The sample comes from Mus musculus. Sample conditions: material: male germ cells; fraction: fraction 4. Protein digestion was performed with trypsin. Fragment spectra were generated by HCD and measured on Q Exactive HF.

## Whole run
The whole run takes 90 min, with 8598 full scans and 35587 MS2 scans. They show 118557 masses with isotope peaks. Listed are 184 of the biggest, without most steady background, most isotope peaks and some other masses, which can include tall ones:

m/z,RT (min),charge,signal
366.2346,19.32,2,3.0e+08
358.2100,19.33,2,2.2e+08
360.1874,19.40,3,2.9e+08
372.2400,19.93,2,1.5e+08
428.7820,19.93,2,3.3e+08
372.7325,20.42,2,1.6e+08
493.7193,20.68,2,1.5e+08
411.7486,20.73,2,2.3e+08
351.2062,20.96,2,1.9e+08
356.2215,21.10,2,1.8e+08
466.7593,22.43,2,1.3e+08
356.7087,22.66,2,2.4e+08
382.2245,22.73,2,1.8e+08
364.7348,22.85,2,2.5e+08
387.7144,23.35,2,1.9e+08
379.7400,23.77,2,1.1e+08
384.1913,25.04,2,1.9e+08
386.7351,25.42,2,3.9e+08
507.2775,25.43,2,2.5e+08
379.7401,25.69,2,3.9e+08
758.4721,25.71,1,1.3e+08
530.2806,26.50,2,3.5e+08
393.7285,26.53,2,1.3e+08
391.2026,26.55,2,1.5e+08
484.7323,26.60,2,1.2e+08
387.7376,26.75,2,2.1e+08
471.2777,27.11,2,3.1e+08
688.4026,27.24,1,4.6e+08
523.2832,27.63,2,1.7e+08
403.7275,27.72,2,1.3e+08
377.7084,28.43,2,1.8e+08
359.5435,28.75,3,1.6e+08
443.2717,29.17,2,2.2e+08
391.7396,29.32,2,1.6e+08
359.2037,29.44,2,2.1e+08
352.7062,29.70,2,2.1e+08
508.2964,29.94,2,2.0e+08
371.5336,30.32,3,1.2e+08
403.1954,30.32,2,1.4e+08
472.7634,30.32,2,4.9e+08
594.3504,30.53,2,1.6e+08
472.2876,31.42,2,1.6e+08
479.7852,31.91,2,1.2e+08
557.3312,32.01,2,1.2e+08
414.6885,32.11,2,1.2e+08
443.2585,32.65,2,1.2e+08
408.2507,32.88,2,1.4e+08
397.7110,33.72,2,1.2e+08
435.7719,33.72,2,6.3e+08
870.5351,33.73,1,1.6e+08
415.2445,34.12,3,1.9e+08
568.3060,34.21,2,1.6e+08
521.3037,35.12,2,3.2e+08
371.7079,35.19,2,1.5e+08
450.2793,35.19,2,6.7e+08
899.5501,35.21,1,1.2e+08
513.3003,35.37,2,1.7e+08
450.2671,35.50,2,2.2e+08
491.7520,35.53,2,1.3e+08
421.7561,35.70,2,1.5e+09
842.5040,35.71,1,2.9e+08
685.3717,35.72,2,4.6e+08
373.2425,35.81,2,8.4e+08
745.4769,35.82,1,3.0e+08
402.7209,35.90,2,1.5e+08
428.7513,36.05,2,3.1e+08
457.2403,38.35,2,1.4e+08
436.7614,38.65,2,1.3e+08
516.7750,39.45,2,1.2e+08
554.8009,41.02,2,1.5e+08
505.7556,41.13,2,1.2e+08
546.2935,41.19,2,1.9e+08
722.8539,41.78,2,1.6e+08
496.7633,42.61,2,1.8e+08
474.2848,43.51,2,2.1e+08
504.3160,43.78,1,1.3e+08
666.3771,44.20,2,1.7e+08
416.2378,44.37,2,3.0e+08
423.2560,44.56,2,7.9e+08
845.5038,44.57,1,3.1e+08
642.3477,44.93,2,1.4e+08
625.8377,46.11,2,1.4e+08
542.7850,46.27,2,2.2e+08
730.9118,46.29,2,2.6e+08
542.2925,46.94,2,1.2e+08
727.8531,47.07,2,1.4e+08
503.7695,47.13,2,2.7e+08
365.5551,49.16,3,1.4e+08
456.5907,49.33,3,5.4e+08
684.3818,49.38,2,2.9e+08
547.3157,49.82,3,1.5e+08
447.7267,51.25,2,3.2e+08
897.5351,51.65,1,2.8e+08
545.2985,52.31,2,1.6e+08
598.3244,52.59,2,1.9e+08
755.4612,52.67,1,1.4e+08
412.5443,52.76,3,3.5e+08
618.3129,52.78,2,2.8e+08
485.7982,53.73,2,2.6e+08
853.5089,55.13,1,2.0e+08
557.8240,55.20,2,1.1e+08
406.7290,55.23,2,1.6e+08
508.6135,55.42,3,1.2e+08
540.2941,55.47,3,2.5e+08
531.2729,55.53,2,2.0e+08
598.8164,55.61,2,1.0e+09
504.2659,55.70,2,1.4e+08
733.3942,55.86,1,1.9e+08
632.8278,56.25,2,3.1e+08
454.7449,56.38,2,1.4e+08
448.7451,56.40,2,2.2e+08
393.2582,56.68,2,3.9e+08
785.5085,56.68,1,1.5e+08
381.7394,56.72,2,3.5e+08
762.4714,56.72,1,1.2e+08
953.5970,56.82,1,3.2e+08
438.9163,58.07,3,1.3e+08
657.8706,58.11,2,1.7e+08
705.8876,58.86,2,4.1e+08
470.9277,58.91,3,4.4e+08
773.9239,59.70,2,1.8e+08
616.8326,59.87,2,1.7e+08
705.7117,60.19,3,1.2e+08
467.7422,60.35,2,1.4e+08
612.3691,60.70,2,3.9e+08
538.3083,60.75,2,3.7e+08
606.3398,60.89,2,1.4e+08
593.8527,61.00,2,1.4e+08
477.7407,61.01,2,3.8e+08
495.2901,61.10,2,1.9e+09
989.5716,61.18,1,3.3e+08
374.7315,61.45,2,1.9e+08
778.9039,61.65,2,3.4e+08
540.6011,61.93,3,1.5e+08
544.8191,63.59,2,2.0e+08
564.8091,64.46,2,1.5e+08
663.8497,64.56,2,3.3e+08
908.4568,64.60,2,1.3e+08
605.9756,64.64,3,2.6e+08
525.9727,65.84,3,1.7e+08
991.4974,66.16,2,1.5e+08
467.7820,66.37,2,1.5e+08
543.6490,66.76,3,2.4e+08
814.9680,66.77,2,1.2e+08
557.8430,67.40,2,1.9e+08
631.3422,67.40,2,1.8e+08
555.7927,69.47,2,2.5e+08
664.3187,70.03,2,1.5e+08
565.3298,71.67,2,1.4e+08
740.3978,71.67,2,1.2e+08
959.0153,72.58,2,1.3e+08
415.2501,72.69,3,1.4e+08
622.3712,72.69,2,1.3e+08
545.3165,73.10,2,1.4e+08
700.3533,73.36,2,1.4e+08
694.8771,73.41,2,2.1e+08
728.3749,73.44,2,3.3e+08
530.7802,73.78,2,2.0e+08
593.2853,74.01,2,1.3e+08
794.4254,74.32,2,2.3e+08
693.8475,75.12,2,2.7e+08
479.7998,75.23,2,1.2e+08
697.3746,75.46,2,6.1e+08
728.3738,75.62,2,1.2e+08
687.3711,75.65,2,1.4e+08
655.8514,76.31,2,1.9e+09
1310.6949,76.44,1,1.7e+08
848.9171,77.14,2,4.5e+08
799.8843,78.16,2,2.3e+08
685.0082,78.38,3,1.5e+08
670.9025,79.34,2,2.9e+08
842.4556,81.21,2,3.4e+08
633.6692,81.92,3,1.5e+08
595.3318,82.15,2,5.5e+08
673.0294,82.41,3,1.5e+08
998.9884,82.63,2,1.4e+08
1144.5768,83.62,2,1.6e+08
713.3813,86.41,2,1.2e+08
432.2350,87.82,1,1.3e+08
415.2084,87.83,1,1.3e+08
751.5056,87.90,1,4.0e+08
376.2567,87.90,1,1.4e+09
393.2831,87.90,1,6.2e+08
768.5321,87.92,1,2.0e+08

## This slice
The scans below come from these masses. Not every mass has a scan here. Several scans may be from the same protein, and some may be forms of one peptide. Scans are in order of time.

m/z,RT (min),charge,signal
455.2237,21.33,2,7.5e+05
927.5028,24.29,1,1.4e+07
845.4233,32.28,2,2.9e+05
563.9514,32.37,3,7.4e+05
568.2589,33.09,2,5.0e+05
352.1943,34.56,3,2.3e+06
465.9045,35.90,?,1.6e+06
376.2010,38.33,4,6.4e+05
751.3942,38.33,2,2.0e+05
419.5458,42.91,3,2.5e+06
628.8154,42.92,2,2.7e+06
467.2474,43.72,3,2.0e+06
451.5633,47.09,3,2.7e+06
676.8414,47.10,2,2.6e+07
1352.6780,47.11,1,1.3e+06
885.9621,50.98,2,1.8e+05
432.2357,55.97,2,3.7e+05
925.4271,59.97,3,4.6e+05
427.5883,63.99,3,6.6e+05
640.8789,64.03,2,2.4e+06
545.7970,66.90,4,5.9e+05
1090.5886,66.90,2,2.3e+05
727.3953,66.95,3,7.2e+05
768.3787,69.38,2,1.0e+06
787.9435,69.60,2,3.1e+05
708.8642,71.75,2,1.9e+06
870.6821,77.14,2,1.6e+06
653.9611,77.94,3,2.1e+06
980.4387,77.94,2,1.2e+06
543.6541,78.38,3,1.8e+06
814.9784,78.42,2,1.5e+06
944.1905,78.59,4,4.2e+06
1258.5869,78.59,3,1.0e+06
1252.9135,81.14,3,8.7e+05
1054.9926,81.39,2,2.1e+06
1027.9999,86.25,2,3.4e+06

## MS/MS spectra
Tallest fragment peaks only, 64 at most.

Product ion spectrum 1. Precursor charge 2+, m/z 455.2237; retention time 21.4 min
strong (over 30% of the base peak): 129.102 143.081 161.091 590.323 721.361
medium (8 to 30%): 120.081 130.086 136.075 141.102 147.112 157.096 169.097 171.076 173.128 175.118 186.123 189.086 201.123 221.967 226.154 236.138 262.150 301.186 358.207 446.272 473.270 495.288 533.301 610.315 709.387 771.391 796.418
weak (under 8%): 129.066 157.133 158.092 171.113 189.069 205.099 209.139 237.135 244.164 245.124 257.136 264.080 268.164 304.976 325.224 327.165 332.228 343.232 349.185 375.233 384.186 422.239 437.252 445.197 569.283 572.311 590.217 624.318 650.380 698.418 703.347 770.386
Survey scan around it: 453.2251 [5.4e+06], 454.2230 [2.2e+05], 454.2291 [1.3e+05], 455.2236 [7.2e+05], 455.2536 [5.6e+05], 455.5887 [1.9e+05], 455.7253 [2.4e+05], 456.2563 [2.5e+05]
Top hit: STMGSAISR
Confidence in the match: high, 99%
Source protein: Tumor protein D54 (Tpd52l2, Q9CYZ2)
Ion assignments: y(1)-NH3 158.092, a(2) 161.091, b(2)-H2O 171.076, int(IS-CO) 173.128, y(1) 175.118, int(MG) 189.069, b(2) 189.086, int(IS) 201.123, y(2)-NH3 245.124, y(2) 262.150, y(3)-NH3 358.207, y(3) 375.233, y(4) 446.272, y(5) 533.301, y(6)-H2O 572.311, y(6) 590.323, y(7)-H2O 703.347, y(7) 721.361

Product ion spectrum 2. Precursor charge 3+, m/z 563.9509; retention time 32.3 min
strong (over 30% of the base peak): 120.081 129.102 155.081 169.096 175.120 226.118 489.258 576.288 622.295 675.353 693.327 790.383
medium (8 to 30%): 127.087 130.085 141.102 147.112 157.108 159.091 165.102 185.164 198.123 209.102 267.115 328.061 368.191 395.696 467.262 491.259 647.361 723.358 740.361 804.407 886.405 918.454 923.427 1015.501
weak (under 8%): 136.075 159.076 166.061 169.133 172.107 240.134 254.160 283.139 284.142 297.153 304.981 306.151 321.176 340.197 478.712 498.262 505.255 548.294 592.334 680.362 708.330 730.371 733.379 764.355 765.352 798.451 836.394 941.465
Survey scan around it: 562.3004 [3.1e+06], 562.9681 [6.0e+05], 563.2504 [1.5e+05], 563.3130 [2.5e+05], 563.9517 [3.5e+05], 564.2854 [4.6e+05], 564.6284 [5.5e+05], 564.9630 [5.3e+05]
Top hit: AHPAAGAVPGAPAMSASAR
Confidence in the match: high, 99%
Source protein: Guanine nucleotide-binding protein G(s) subunit alpha isoforms XLas (Gnas, Q6R0H7)
Ion assignments: y(1)-H2O 157.108, y(1) 175.120, b(2) 209.102, int(PGA) 226.118, int(PAA) 240.134, int(PAAG) 297.153, b(3) 306.151, int(PAAGA) 368.191, y(8)(2+) 395.696, int(PAAGAV) 467.262, y(5) 491.259, b(6) 505.255, a(7) 548.294, b(7) 576.288, y(6) 622.295, a(8) 647.361, b(8) 675.353, y(7) 693.327, y(8) 790.383, y(10) 918.454, y(11) 1015.501

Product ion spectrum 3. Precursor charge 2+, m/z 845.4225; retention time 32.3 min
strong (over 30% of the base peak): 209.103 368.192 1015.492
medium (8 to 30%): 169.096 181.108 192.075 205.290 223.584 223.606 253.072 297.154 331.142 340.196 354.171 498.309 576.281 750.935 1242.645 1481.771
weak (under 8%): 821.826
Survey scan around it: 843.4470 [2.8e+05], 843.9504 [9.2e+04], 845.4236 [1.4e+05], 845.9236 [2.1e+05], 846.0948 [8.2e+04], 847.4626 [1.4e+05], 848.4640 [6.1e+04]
The same neutral mass as scan 2, in a different charge state and at about the same time. Recurring here: scan 2's b(2), b(7) and y(11).
Top hit: AHPAAGAVPGAPAMSASAR
Confidence in the match: low, 60%
Not ruled out: something unlisted (low, 40%)
Source protein: Guanine nucleotide-binding protein G(s) subunit alpha isoforms XLas (Gnas, Q6R0H7), if the peptide is right
Ion assignments: int(PA) 169.096, a(2) 181.108, b(2) 209.103, int(PAAG) 297.154, int(PAAGA) 368.192, b(7) 576.281, y(11) 1015.492, y(14) 1242.645, y(17) 1481.771

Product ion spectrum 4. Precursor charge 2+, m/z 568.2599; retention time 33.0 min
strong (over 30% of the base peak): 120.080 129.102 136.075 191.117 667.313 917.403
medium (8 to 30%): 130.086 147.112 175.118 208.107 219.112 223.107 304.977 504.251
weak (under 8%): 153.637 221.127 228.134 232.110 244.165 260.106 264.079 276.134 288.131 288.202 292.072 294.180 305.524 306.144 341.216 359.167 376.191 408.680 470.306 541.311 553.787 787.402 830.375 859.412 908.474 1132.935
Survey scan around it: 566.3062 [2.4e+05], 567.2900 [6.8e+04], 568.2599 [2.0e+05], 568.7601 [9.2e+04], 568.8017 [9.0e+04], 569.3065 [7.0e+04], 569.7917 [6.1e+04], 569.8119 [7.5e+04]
Top hit: AFSYYQSNR
Confidence in the match: high, 99%
Source protein: Endoplasmic reticulum transmembrane helix translocase (Atp13a1, Q9EPE9)
Ion assignments: immonium F 120.080, immonium Y 136.075, y(1) 175.118, a(2) 191.117, b(2) 219.112, b(3)-H2O 288.131, b(3) 306.144, y(3)-NH3 359.167, y(3) 376.191, y(4) 504.251, y(5) 667.313, y(6) 830.375, y(7) 917.403

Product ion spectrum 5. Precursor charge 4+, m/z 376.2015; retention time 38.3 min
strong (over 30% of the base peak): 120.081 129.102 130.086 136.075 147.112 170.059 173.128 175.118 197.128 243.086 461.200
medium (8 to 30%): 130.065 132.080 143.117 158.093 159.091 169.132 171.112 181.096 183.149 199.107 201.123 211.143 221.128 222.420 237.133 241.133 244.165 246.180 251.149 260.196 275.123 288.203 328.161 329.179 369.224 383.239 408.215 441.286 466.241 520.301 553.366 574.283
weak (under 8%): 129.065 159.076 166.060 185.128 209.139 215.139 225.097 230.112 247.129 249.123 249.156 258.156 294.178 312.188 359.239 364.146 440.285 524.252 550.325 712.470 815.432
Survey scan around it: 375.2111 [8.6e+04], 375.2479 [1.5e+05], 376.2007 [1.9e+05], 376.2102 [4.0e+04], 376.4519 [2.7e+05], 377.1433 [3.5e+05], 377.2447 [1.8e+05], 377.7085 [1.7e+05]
Top hit: LPTFDLASHHHVK
Confidence in the match: high, 99%
Source protein: Mitogen-activated protein kinase kinase kinase 5 (Map3k5, O35099)
Ion assignments: immonium F 120.081, y(1)-H2O 129.102, y(1)-NH3 130.086, y(1) 147.112, a(2) 183.149, b(2) 211.143, y(2) 246.180, b(3)-H2O 294.178, b(3) 312.188, y(5)(2+) 329.179, int(TFD) 364.146, y(3) 383.239, y(7)(2+) 408.215, int(PTFD) 461.200, y(4) 520.301, b(5) 574.283, y(7) 815.432

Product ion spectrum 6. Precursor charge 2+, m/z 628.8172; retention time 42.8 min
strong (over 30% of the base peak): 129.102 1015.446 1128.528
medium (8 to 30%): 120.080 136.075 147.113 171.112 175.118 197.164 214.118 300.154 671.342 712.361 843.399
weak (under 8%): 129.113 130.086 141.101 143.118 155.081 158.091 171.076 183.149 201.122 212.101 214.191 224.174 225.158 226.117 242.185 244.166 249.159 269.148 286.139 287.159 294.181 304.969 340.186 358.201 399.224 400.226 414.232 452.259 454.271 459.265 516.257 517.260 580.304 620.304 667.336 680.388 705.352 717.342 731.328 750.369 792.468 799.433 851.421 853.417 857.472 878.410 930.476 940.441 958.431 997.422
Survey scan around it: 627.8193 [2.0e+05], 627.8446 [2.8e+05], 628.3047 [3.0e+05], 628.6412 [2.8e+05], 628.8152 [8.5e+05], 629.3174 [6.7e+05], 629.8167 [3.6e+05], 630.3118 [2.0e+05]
Top hit: KLGDMSSYSIR
Confidence in the match: high, 99%
Source protein: Tumor protein D54 (Tpd52l2, Q9CYZ2)
Ion assignments: immonium R 129.113, immonium Y 136.075, y(1)-NH3 158.091, y(1) 175.118, a(2) 214.191, b(2)-H2O 224.174, b(2)-NH3 225.158, b(2) 242.185, int(LGD) 286.139, b(4) 414.232, parent-NH3(2+) 620.304, y(6) 712.361, y(7) 843.399, y(8) 958.431, y(9) 1015.446, y(10) 1128.528

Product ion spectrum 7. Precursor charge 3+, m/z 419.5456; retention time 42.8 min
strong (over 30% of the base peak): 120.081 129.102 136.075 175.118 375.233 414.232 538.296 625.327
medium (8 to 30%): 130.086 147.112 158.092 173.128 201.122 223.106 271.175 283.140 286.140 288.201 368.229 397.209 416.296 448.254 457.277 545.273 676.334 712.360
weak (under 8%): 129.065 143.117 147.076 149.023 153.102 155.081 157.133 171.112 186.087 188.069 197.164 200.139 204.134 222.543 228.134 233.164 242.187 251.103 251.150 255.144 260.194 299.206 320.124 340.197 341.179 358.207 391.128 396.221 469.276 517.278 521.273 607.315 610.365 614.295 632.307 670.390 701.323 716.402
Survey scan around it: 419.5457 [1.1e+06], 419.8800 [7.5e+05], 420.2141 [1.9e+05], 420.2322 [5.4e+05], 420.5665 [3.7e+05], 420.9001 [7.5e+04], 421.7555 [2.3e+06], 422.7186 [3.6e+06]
The same neutral mass as scan 6, in a different charge state and at about the same time. The peaks in common include that scan's b(2), b(4), y(1) and y(6).
Top hit: KLGDMSSYSIR
Confidence in the match: high, 99%
Source protein: Tumor protein D54 (Tpd52l2, Q9CYZ2)
Ion assignments: immonium Y 136.075, int(LG-CO) 143.117, y(1)-NH3 158.092, int(LG) 171.112, int(SI-CO) 173.128, y(1) 175.118, int(SI) 201.122, int(SY-CO) 223.106, b(2) 242.187, int(SY) 251.103, y(2)-NH3 271.175, int(LGD) 286.140, y(2) 288.201, b(3) 299.206, y(3)-NH3 358.207, y(3) 375.233, int(GDMS) 391.128, b(4)-H2O 396.221, b(4)-NH3 397.209, b(4) 414.232, a(5) 517.278, y(4)-NH3 521.273, y(4) 538.296, b(5) 545.273, y(5)-H2O 607.315, b(6)-H2O 614.295, y(5) 625.327, b(6) 632.307, b(7)-H2O 701.323, y(6) 712.360

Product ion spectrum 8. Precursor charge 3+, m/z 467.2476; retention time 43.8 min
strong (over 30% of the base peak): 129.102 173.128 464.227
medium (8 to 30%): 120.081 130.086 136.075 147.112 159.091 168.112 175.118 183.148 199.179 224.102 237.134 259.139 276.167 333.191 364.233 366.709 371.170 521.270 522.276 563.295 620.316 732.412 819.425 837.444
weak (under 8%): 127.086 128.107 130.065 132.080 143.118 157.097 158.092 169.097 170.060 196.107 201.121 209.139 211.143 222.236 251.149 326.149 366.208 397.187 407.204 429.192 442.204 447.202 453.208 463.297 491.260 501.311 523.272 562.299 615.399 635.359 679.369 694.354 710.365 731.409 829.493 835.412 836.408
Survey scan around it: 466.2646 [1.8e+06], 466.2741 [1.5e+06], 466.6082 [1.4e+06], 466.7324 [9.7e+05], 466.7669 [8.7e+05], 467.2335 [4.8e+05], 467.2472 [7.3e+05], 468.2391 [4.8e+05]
Top hit: LLHVTDTGVGMTR
Confidence in the match: high, 99%
Source protein: Endoplasmin (Hsp90b1, P08113)
Ion assignments: y(1)-NH3 158.092, y(1) 175.118, a(2) 199.179, y(4)-NH3(2+) 224.102, y(2)-NH3 259.139, y(2) 276.167, b(3) 364.233, y(3) 407.204, y(4)-NH3 447.202, int(HVTD) 453.208, b(4) 463.297, y(4) 464.227, y(5) 563.295, y(6) 620.316, b(6) 679.369, b(8)-H2O 819.425, b(8) 837.444

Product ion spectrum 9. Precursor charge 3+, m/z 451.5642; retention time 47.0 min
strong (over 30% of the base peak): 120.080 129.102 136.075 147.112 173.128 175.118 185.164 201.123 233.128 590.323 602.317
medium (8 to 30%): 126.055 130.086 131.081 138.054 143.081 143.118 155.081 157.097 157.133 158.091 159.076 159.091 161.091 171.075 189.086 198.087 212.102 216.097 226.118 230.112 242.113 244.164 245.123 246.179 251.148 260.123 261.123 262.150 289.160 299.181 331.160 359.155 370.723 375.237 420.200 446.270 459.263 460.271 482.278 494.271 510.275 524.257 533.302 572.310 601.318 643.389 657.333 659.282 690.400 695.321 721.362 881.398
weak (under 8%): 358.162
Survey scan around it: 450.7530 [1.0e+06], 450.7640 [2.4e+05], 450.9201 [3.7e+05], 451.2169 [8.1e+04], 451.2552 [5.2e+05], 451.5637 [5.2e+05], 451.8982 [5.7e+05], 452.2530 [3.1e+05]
Relative to scan 1, this peptide measures about 443.24 Da heavier. Recurring here: scan 1's y(1), y(2), y(3), y(4), y(5), y(6) and y(7).
Top hit: TSAALSTMGSAISR
Confidence in the match: high, 99%
Source protein: Tumor protein D54 (Tpd52l2, Q9CYZ2)
Ion assignments: y(1)-NH3 158.091, a(2) 161.091, b(2)-H2O 171.075, y(1) 175.118, b(2) 189.086, int(GSA-H2O) 198.087, int(SAA-H2O) 212.102, int(GSA) 216.097, int(SAA) 230.112, b(3)-H2O 242.113, y(2)-NH3 245.123, b(3) 260.123, y(2) 262.150, b(4) 331.160, y(3) 375.237, y(4) 446.270, y(5) 533.302, y(6)-H2O 572.310, y(6) 590.323, y(7) 721.362

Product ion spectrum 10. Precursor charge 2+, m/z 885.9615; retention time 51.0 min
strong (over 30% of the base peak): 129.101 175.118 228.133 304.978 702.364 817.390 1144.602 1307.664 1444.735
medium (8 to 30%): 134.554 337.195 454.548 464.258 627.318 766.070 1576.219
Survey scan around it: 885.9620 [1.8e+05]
Top hit: GAVVHYTILN[Deamidated]NHIYR
Confidence in the match: fairly high, 95%
Source protein: Protein O-glucosyltransferase 3 (Poglut3, G5E897)
Ion assignments: y(1) 175.118, b(3) 228.133, b(5) 464.258, b(6) 627.318, y(5) 702.364, y(6) 817.390, y(9) 1144.602, y(10) 1307.664, y(11) 1444.735

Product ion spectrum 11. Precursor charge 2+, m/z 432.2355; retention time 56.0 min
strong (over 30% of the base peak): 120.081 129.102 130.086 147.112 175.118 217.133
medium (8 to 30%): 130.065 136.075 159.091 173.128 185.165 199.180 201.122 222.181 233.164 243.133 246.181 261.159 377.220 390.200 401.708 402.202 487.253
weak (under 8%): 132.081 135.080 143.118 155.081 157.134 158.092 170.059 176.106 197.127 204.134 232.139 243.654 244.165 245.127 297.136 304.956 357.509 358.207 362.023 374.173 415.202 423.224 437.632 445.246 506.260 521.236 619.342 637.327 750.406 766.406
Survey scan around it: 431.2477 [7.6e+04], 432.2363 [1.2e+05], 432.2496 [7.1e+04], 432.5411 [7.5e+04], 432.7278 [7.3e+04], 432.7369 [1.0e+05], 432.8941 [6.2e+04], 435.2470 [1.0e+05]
Top hit: PFLEMVK
Confidence in the match: high, 99%
Source protein: Sister chromatid cohesion protein PDS5 homolog A (Pds5a, Q6A026)
Ion assignments: immonium F 120.081, y(1)-H2O 129.102, y(1)-NH3 130.086, y(1) 147.112, a(2) 217.133, int(FL-CO) 233.164, int(LE) 243.133, b(2) 245.127, y(2) 246.181, int(FL) 261.159, b(3) 358.207, int(LEM) 374.173, y(3) 377.220, int(FLE) 390.200, parent-H2O(2+) 423.224, b(4) 487.253, y(4) 506.260, int(FLEM) 521.236, y(5) 619.342, y(6) 766.406

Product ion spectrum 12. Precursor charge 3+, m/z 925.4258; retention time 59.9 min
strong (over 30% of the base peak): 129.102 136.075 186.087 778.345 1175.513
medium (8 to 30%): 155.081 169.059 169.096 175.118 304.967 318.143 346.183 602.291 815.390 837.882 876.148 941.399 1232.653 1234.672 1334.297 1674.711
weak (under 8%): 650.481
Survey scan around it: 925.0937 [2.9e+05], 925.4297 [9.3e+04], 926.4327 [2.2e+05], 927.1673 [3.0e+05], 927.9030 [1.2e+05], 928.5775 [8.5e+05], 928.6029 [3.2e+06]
Top hit: GQVPGYPASQNPGMTLPHYPYGDGNR via the M+1 peak
Confidence in the match: fairly high, 90%
Source protein: BAG family molecular chaperone regulator 4 (Bag4, Q8CI61)
Ion assignments: immonium Y 136.075, int(PG) 155.081, b(2)-NH3 169.059, int(PA) 169.096, y(1) 175.118, b(2) 186.087, int(PGY) 318.143, y(3) 346.183, b(6) 602.291, y(7) 778.345, y(15)(2+) 837.882, y(8) 941.399, y(10) 1175.513

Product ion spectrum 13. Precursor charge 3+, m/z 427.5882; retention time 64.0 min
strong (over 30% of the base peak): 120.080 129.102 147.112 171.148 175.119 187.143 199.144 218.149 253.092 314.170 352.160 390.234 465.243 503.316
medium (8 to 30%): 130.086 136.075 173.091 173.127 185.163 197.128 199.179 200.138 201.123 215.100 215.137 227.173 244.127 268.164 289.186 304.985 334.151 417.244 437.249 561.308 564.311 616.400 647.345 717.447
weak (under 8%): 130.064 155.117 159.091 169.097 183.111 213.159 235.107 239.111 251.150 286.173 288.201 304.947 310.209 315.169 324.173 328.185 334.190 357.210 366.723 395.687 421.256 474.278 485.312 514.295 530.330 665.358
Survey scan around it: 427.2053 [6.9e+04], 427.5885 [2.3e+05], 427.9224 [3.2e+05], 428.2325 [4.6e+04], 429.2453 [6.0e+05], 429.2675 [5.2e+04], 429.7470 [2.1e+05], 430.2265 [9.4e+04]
Top hit: HDVIVTIITAAK
Confidence in the match: high, 99%
Source protein: Sister chromatid cohesion protein PDS5 homolog A (Pds5a, Q6A026)
Ion assignments: y(1)-H2O 129.102, y(1)-NH3 130.086, y(1) 147.112, int(TA) 173.091, int(VI-CO) 185.163, int(TI-CO) 187.143, int(TI-H2O) 197.128, int(II-CO) 199.179, y(2)-H2O 200.138, y(2)-NH3 201.123, int(VI) 213.159, int(DV) 215.100, int(TI) 215.137, y(2) 218.149, int(II) 227.173, int(TAA) 244.127, b(2) 253.092, int(ITA-H2O) 268.164, int(ITA) 286.173, y(3) 289.186, int(DVI) 328.185, b(3)-H2O 334.151, b(3) 352.160, int(ITAA) 357.210, y(4) 390.234, a(4) 437.249, b(4) 465.243, y(5) 503.316, b(5) 564.311, y(6) 616.400, b(6)-H2O 647.345, b(6) 665.358, y(7) 717.447

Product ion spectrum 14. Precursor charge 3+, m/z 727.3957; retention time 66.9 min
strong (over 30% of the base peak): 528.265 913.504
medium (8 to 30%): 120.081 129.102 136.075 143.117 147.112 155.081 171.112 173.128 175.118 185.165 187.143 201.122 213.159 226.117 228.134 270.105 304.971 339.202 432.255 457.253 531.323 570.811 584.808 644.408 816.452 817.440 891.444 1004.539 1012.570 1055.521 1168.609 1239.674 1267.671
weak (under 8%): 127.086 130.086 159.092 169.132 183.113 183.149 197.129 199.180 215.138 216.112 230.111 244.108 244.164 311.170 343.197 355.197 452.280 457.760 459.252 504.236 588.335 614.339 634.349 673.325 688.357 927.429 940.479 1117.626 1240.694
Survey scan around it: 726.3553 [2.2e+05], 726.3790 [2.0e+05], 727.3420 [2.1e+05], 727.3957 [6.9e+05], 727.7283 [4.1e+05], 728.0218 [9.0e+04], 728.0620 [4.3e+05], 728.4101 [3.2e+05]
Top hit: KWRPVASDDIVPGDIVSIGR
Confidence in the match: fairly high, 90%
Source protein: Endoplasmic reticulum transmembrane helix translocase (Atp13a1, Q9EPE9)
Ion assignments: int(PG-CO) 127.086, int(VA-CO) 143.117, int(PG) 155.081, immonium W 159.092, int(PV-CO) 169.132, int(VA) 171.112, int(SI-CO) 173.128, y(1) 175.118, int(SI-H2O) 183.113, int(IV-CO) 185.165, int(PV) 197.129, int(SI) 201.122, int(IV) 213.159, int(PGD) 270.105, int(PVAS) 355.197, y(4) 432.255, y(9)(2+) 457.253, b(9)(2+) 528.265, y(5) 531.323, b(10)(2+) 584.808, b(11)(2+) 634.349, y(6) 644.408, y(8) 816.452, y(9) 913.504, y(10) 1012.570, b(9) 1055.521, b(10) 1168.609, a(11) 1239.674, y(12) 1240.694, b(11) 1267.671

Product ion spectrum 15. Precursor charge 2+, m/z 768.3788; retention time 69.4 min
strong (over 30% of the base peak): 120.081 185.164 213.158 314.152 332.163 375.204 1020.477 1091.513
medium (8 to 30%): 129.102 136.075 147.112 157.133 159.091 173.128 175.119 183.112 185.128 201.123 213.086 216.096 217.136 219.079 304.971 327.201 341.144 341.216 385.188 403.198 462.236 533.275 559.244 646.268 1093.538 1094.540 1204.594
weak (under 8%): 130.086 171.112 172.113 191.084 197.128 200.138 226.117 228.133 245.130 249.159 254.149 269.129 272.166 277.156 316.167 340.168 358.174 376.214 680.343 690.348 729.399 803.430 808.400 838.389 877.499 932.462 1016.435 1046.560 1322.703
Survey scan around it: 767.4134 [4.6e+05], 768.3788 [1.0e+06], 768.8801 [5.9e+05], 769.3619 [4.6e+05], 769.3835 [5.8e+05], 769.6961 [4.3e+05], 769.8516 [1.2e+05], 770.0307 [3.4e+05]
Top hit: ISMLAPDQFASPMK
Confidence in the match: high, 99%
Source protein: Sister chromatid cohesion protein PDS5 homolog A (Pds5a, Q6A026)
Ion assignments: immonium F 120.081, y(1)-H2O 129.102, y(1)-NH3 130.086, y(1) 147.112, int(LA-CO) 157.133, a(2) 173.128, b(2)-H2O 183.112, int(LA) 185.128, int(SM-CO) 191.084, b(2) 201.123, int(PD) 213.086, int(ML-CO) 217.136, int(SM) 219.079, int(ML) 245.130, b(3)-H2O 314.152, int(MLA) 316.167, b(3) 332.163, int(PDQ) 341.144, y(3)-NH3 358.174, y(3) 375.204, int(SMLA) 403.198, y(4) 462.236, y(5) 533.275, y(6) 680.343, y(7) 808.400, y(9) 1020.477, y(10) 1091.513, y(11) 1204.594

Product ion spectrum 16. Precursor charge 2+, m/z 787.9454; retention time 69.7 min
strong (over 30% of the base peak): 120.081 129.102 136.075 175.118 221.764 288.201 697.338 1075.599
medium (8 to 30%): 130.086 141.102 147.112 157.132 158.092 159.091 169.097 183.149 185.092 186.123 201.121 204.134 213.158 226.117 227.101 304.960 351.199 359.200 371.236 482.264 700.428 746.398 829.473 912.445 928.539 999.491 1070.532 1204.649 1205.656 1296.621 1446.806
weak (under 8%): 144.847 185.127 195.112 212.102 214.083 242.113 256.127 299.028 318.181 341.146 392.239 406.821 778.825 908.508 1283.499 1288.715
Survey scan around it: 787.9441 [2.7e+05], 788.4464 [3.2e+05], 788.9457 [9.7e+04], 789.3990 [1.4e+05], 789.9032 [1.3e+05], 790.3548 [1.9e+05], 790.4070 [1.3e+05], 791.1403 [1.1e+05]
Top hit: KGGKEFVEAVLELR
Confidence in the match: high, 99%
Source protein: Core histone macro-H2A.1 (Macroh2a1, Q9QZQ8)
Ion assignments: immonium F 120.081, y(1)-NH3 158.092, b(2)-NH3 169.097, y(1) 175.118, b(2) 186.123, b(3)-NH3 226.117, y(2) 288.201, b(4) 371.236, b(5)-H2O 482.264, y(6) 700.428, y(7) 829.473, y(8) 928.539, y(9) 1075.599, y(10) 1204.649, y(10) M+1 1205.656

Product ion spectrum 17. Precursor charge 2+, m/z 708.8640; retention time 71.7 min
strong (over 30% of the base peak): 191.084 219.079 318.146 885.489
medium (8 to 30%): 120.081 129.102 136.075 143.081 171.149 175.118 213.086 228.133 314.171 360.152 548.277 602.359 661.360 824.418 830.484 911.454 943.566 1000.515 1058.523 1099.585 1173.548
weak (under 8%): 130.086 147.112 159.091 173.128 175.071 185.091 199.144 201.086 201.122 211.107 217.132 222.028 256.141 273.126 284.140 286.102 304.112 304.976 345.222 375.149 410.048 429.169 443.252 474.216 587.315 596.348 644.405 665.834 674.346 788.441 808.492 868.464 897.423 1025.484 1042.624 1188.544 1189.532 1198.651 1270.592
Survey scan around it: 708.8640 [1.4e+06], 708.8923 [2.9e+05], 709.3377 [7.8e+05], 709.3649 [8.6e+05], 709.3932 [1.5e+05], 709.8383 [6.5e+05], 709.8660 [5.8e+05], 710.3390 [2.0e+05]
Top hit: SMVVDPWGTVVAR
Confidence in the match: high, 99%
Source protein: Deaminated glutathione amidase (Nit1, Q8VDK1)
Ion assignments: immonium W 159.091, int(VV-CO) 171.149, int(TV-CO) 173.128, y(1) 175.118, int(DP-CO) 185.091, a(2) 191.084, int(VV) 199.144, int(TV) 201.122, int(DP) 213.086, b(2) 219.079, int(PW-CO) 256.141, int(PW) 284.140, int(VVD) 314.171, b(3) 318.146, y(3) 345.222, y(8)(2+) 443.252, y(6) 602.359, y(7) 788.441, y(8)-NH3 868.464, y(8) 885.489, y(9) 1000.515, y(10) 1099.585, y(11) 1198.651

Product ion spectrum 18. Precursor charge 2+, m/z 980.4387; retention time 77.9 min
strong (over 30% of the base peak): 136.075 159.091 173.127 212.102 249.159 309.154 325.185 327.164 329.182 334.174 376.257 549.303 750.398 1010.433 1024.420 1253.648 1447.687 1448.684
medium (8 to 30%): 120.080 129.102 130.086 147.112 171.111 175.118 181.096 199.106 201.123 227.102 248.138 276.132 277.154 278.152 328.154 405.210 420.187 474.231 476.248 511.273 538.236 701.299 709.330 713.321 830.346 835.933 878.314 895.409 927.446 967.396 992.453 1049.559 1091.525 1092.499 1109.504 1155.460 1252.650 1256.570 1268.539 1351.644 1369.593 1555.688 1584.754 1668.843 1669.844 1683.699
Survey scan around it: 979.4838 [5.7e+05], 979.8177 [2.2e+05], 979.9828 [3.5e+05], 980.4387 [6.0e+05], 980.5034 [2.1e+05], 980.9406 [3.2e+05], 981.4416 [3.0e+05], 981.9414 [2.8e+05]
Top hit: YLGAWTLMGHEYMEMK
Confidence in the match: high, 99%
Source protein: Cell division cycle protein 23 homolog (Cdc23, Q8BGZ4)
Ion assignments: y(1)-H2O 129.102, y(1)-NH3 130.086, immonium Y 136.075, y(1) 147.112, immonium W 159.091, a(2) 249.159, b(2) 277.154, y(2) 278.152, b(3) 334.174, b(4) 405.210, y(4) 538.236, y(5) 701.299, y(6) 830.346, y(7) 967.396, y(8) 1024.420, y(9) 1155.460, y(10) 1268.539, y(11) 1369.593, y(12) 1555.688

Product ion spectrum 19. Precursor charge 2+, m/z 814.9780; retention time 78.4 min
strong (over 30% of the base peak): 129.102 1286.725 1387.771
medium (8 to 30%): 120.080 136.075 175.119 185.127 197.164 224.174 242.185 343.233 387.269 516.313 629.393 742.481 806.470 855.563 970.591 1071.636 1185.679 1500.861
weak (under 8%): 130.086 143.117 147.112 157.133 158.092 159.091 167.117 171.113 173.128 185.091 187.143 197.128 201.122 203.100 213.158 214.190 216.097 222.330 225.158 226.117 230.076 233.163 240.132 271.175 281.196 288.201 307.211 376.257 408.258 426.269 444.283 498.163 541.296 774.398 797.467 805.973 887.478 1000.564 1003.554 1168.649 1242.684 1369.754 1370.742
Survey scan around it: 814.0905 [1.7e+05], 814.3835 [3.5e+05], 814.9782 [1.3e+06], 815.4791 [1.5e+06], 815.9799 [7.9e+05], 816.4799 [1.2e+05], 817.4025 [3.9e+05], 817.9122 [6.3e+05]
Top hit: KLTTNTDLILEVLR
Confidence in the match: high, 99%
Source protein: La-related protein 4 (Larp4, Q8BWW4)
Ion assignments: y(1)-NH3 158.092, y(1) 175.119, int(TT-H2O) 185.091, int(TT) 203.100, int(VL) 213.158, a(2) 214.190, int(TN) 216.097, b(2)-H2O 224.174, b(2)-NH3 225.158, b(2) 242.185, y(2)-NH3 271.175, y(2) 288.201, b(3) 343.233, y(3) 387.269, b(4)-H2O 426.269, b(4) 444.283, y(4) 516.313, b(5)-NH3 541.296, y(5) 629.393, y(6) 742.481, b(7) 774.398, parent-H2O(2+) 805.973, parent-NH3(2+) 806.470, y(7) 855.563, b(8) 887.478, y(8) 970.591, b(9) 1000.564, y(9) 1071.636, y(10)-NH3 1168.649, y(10) 1185.679, b(11) 1242.684, y(11) 1286.725, y(12)-H2O 1369.754, y(12)-NH3 1370.742, y(12) 1387.771, y(13) 1500.861

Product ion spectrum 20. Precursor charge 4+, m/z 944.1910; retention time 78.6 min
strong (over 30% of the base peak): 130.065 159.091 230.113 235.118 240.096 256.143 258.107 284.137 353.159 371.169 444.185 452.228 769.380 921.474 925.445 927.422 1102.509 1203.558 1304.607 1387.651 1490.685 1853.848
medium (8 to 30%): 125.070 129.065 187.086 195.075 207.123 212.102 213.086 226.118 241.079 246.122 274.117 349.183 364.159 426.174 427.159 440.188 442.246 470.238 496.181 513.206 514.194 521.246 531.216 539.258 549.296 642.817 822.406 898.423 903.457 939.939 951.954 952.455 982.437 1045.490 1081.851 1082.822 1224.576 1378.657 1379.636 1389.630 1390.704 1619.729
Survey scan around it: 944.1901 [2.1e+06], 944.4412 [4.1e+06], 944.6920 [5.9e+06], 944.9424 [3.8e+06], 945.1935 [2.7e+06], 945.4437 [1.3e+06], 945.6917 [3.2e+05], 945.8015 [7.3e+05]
Top hit: QEWSPWSVPQTGHSTLVPHEWTTGFEGYSLSSR
Confidence in the match: high, 99%
Source protein: Cytokine receptor-like factor 3 (Crlf3, Q9Z2L7)
Ion assignments: immonium W 159.091, int(PH-CO) 207.123, int(PQ) 226.118, a(2) 230.113, int(PH) 235.118, b(2)-H2O 240.096, b(2)-NH3 241.079, int(WS-CO) 246.122, int(PW-CO) 256.143, b(2) 258.107, int(WS) 274.117, int(PW) 284.137, y(3) 349.183, int(WSP-H2O) 353.159, int(PHE) 364.159, int(WSP) 371.169, b(3)-H2O 426.174, b(3)-NH3 427.159, b(3) 444.185, int(PWSV) 470.238, b(4)-H2O 513.206, b(4)-NH3 514.194, int(PQTGH) 521.246, b(4) 531.216, y(5) 549.296, y(7) 769.380, y(8) 898.423, y(25)(3+) 925.445, y(16)(2+) 927.422, parent-NH3(4+) 939.939, b(17)-H2O(2+) 951.954, b(17)-NH3(2+) 952.455, b(8)-H2O 982.437, y(9) 1045.490, y(29)(3+) 1081.851, y(10) 1102.509, y(11) 1203.558, y(22)(2+) 1224.576, y(12) 1304.607, y(25)-H2O(2+) 1378.657, y(25)(2+) 1387.651, y(13) 1490.685, y(14) 1619.729, y(16) 1853.848

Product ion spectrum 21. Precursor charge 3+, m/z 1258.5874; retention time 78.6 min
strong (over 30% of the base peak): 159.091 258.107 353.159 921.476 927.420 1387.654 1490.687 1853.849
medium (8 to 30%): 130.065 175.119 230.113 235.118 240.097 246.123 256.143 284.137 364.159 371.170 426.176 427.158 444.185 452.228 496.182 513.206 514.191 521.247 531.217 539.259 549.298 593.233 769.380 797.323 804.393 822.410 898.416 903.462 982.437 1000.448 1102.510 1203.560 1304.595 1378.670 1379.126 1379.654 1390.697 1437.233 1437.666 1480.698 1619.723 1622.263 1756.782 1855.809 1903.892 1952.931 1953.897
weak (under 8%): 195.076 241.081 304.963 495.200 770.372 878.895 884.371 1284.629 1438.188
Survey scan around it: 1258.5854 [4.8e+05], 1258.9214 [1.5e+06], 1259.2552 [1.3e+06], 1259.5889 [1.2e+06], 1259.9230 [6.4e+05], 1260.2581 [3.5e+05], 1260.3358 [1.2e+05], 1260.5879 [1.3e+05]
Same neutral mass as scan 20, in a different charge state and at about the same time. Shared peaks include that scan's y(10), y(11), y(12), y(13), y(14), y(16), y(16)(2+) and y(25)(2+).
Top hit: QEWSPWSVPQTGHSTLVPHEWTTGFEGYSLSSR
Confidence in the match: high, 99%
Source protein: Cytokine receptor-like factor 3 (Crlf3, Q9Z2L7)
Ion assignments: immonium W 159.091, y(1) 175.119, a(2) 230.113, int(PH) 235.118, b(2)-H2O 240.097, b(2)-NH3 241.081, int(PW-CO) 256.143, b(2) 258.107, int(PW) 284.137, int(WSP-H2O) 353.159, int(PHE) 364.159, int(WSP) 371.170, b(3)-H2O 426.176, b(3)-NH3 427.158, b(3) 444.185, b(4)-H2O 513.206, b(4)-NH3 514.191, int(PQTGH) 521.247, b(4) 531.217, y(5) 549.298, y(7) 769.380, b(6)-NH3 797.323, y(15)(2+) 878.895, y(8) 898.416, y(16)(2+) 927.420, b(8)-H2O 982.437, b(8) 1000.448, y(10) 1102.510, y(11) 1203.560, y(12) 1304.595, y(25)(2+) 1387.654, y(27)(2+) 1480.698, y(13) 1490.687, y(14) 1619.723, y(29)(2+) 1622.263, y(15) 1756.782, y(16) 1853.849, b(17)-NH3 1903.892

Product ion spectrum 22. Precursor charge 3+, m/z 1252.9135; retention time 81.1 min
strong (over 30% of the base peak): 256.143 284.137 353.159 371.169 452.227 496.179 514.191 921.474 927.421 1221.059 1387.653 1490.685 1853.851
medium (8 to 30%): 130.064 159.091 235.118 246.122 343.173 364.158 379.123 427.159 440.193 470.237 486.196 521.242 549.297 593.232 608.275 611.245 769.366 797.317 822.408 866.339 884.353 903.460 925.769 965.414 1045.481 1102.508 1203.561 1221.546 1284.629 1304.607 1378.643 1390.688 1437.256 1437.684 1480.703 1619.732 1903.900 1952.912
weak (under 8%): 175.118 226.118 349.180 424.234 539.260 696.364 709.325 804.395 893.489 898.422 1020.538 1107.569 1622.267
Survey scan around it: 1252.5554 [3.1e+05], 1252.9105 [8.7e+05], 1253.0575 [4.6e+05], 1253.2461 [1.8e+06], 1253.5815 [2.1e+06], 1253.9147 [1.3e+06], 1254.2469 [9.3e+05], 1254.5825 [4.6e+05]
Compared with scan 20, this peptide measures about 17.02 Da lighter. Recurring here: that scan's y(10), y(11), y(12), y(13), y(14), y(16), y(16)(2+) and y(25)(2+). Moved by the same mass: that scan's b(3) to 427.159, b(4) to 514.191.
Top hit: [Gln->pyro-Glu]-QEWSPWSVPQTGHSTLVPHEWTTGFEGYSLSSR
Confidence in the match: high, 99%
Source protein: Cytokine receptor-like factor 3 (Crlf3, Q9Z2L7)
Ion assignments: immonium W 159.091, y(1) 175.118, int(PQ) 226.118, int(PH) 235.118, int(PW-CO) 256.143, int(PW) 284.137, y(3) 349.180, int(WSP-H2O) 353.159, int(PHE) 364.158, int(WSP) 371.169, b(3) 427.159, int(PWSV) 470.237, a(4) 486.196, b(4)-H2O 496.179, b(4) 514.191, int(PQTGH) 521.242, y(5) 549.297, b(5)-H2O 593.232, int(PQTGHS) 608.275, b(5) 611.245, b(6) 797.317, b(7)-H2O 866.339, b(7) 884.353, y(8) 898.422, y(16)(2+) 927.421, b(8)-H2O 965.414, y(9) 1045.481, y(10) 1102.508, y(11) 1203.561, y(12) 1304.607, y(25)-H2O(2+) 1378.643, y(25)(2+) 1387.653, y(27)(2+) 1480.703, y(13) 1490.685, y(14) 1619.732, y(29)(2+) 1622.267, y(16) 1853.851, b(17) 1903.900, y(17) 1952.912

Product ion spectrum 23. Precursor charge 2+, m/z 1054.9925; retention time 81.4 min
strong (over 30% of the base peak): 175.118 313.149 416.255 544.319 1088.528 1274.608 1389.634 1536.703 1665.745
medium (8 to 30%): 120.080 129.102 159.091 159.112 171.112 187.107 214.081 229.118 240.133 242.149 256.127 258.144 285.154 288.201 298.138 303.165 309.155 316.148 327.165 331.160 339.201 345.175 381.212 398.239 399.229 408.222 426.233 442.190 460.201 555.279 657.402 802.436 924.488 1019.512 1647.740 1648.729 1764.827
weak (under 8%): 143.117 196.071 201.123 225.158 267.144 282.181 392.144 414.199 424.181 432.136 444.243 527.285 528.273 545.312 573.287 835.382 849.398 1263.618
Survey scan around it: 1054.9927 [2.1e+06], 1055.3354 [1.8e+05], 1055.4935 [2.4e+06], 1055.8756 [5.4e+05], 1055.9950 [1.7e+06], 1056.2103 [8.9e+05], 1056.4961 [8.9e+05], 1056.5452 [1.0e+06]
Top hit: no peptide assigned

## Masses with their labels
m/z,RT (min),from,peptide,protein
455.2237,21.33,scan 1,STMGSAISR,Tpd52l2
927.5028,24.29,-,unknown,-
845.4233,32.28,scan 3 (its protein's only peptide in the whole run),AHPAAGAVPGAPAMSASAR (uncertain),"Gnas, if the peptide is right (rests on one peptide)"
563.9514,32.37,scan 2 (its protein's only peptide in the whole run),AHPAAGAVPGAPAMSASAR,Gnas (rests on one peptide)
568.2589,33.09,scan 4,AFSYYQSNR,Atp13a1
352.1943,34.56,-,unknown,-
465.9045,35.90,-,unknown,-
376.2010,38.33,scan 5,LPTFDLASHHHVK,Map3k5
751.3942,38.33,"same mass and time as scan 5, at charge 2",LPTFDLASHHHVK,Map3k5
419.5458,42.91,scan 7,KLGDMSSYSIR,Tpd52l2
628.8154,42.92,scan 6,KLGDMSSYSIR,Tpd52l2
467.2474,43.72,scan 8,LLHVTDTGVGMTR,Hsp90b1
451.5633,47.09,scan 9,TSAALSTMGSAISR,Tpd52l2
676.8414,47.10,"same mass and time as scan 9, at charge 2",TSAALSTMGSAISR,Tpd52l2
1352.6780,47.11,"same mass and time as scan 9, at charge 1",TSAALSTMGSAISR,Tpd52l2
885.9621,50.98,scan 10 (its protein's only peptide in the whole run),GAVVHYTILN[Deamidated]NHIYR,Poglut3 (rests on one peptide)
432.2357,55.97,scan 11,PFLEMVK,Pds5a
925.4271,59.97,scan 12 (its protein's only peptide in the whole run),GQVPGYPASQNPGMTLPHYPYGDGNR via the M+1 peak,Bag4 (rests on one peptide)
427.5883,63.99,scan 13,HDVIVTIITAAK,Pds5a
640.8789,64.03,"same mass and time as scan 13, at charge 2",HDVIVTIITAAK,Pds5a
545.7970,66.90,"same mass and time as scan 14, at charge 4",KWRPVASDDIVPGDIVSIGR,Atp13a1
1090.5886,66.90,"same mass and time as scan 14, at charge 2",KWRPVASDDIVPGDIVSIGR,Atp13a1
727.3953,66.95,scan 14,KWRPVASDDIVPGDIVSIGR,Atp13a1
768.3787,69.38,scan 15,ISMLAPDQFASPMK,Pds5a
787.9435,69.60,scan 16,KGGKEFVEAVLELR,Macroh2a1
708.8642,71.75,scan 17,SMVVDPWGTVVAR,Nit1
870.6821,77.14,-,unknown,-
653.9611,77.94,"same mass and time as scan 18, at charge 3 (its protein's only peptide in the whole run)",YLGAWTLMGHEYMEMK,Cdc23 (rests on one peptide)
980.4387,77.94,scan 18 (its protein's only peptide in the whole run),YLGAWTLMGHEYMEMK,Cdc23 (rests on one peptide)
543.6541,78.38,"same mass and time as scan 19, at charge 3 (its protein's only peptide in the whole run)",KLTTNTDLILEVLR,Larp4 (rests on one peptide)
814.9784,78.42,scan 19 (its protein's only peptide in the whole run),KLTTNTDLILEVLR,Larp4 (rests on one peptide)
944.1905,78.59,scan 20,QEWSPWSVPQTGHSTLVPHEWTTGFEGYSLSSR,Crlf3
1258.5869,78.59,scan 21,QEWSPWSVPQTGHSTLVPHEWTTGFEGYSLSSR,Crlf3
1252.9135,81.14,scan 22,[Gln->pyro-Glu]-QEWSPWSVPQTGHSTLVPHEWTTGFEGYSLSSR,Crlf3
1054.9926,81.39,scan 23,unknown,-
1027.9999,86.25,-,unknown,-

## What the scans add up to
- Scans 1, 6, 7 and 9: 3 peptides of Tumor protein D54 (Tpd52l2, Q9CYZ2). These scans cover residues 140-164 of its 220 residues.
- Scans 4 and 14: 2 peptides of Endoplasmic reticulum transmembrane helix translocase (Atp13a1, Q9EPE9). These scans cover residues 196-204 and 305-324 of its 1200 residues.
- Scans 11, 13 and 15: 3 peptides of Sister chromatid cohesion protein PDS5 homolog A (Pds5a, Q6A026). These scans cover residues 377-388, 605-611 and 782-795 of its 1332 residues.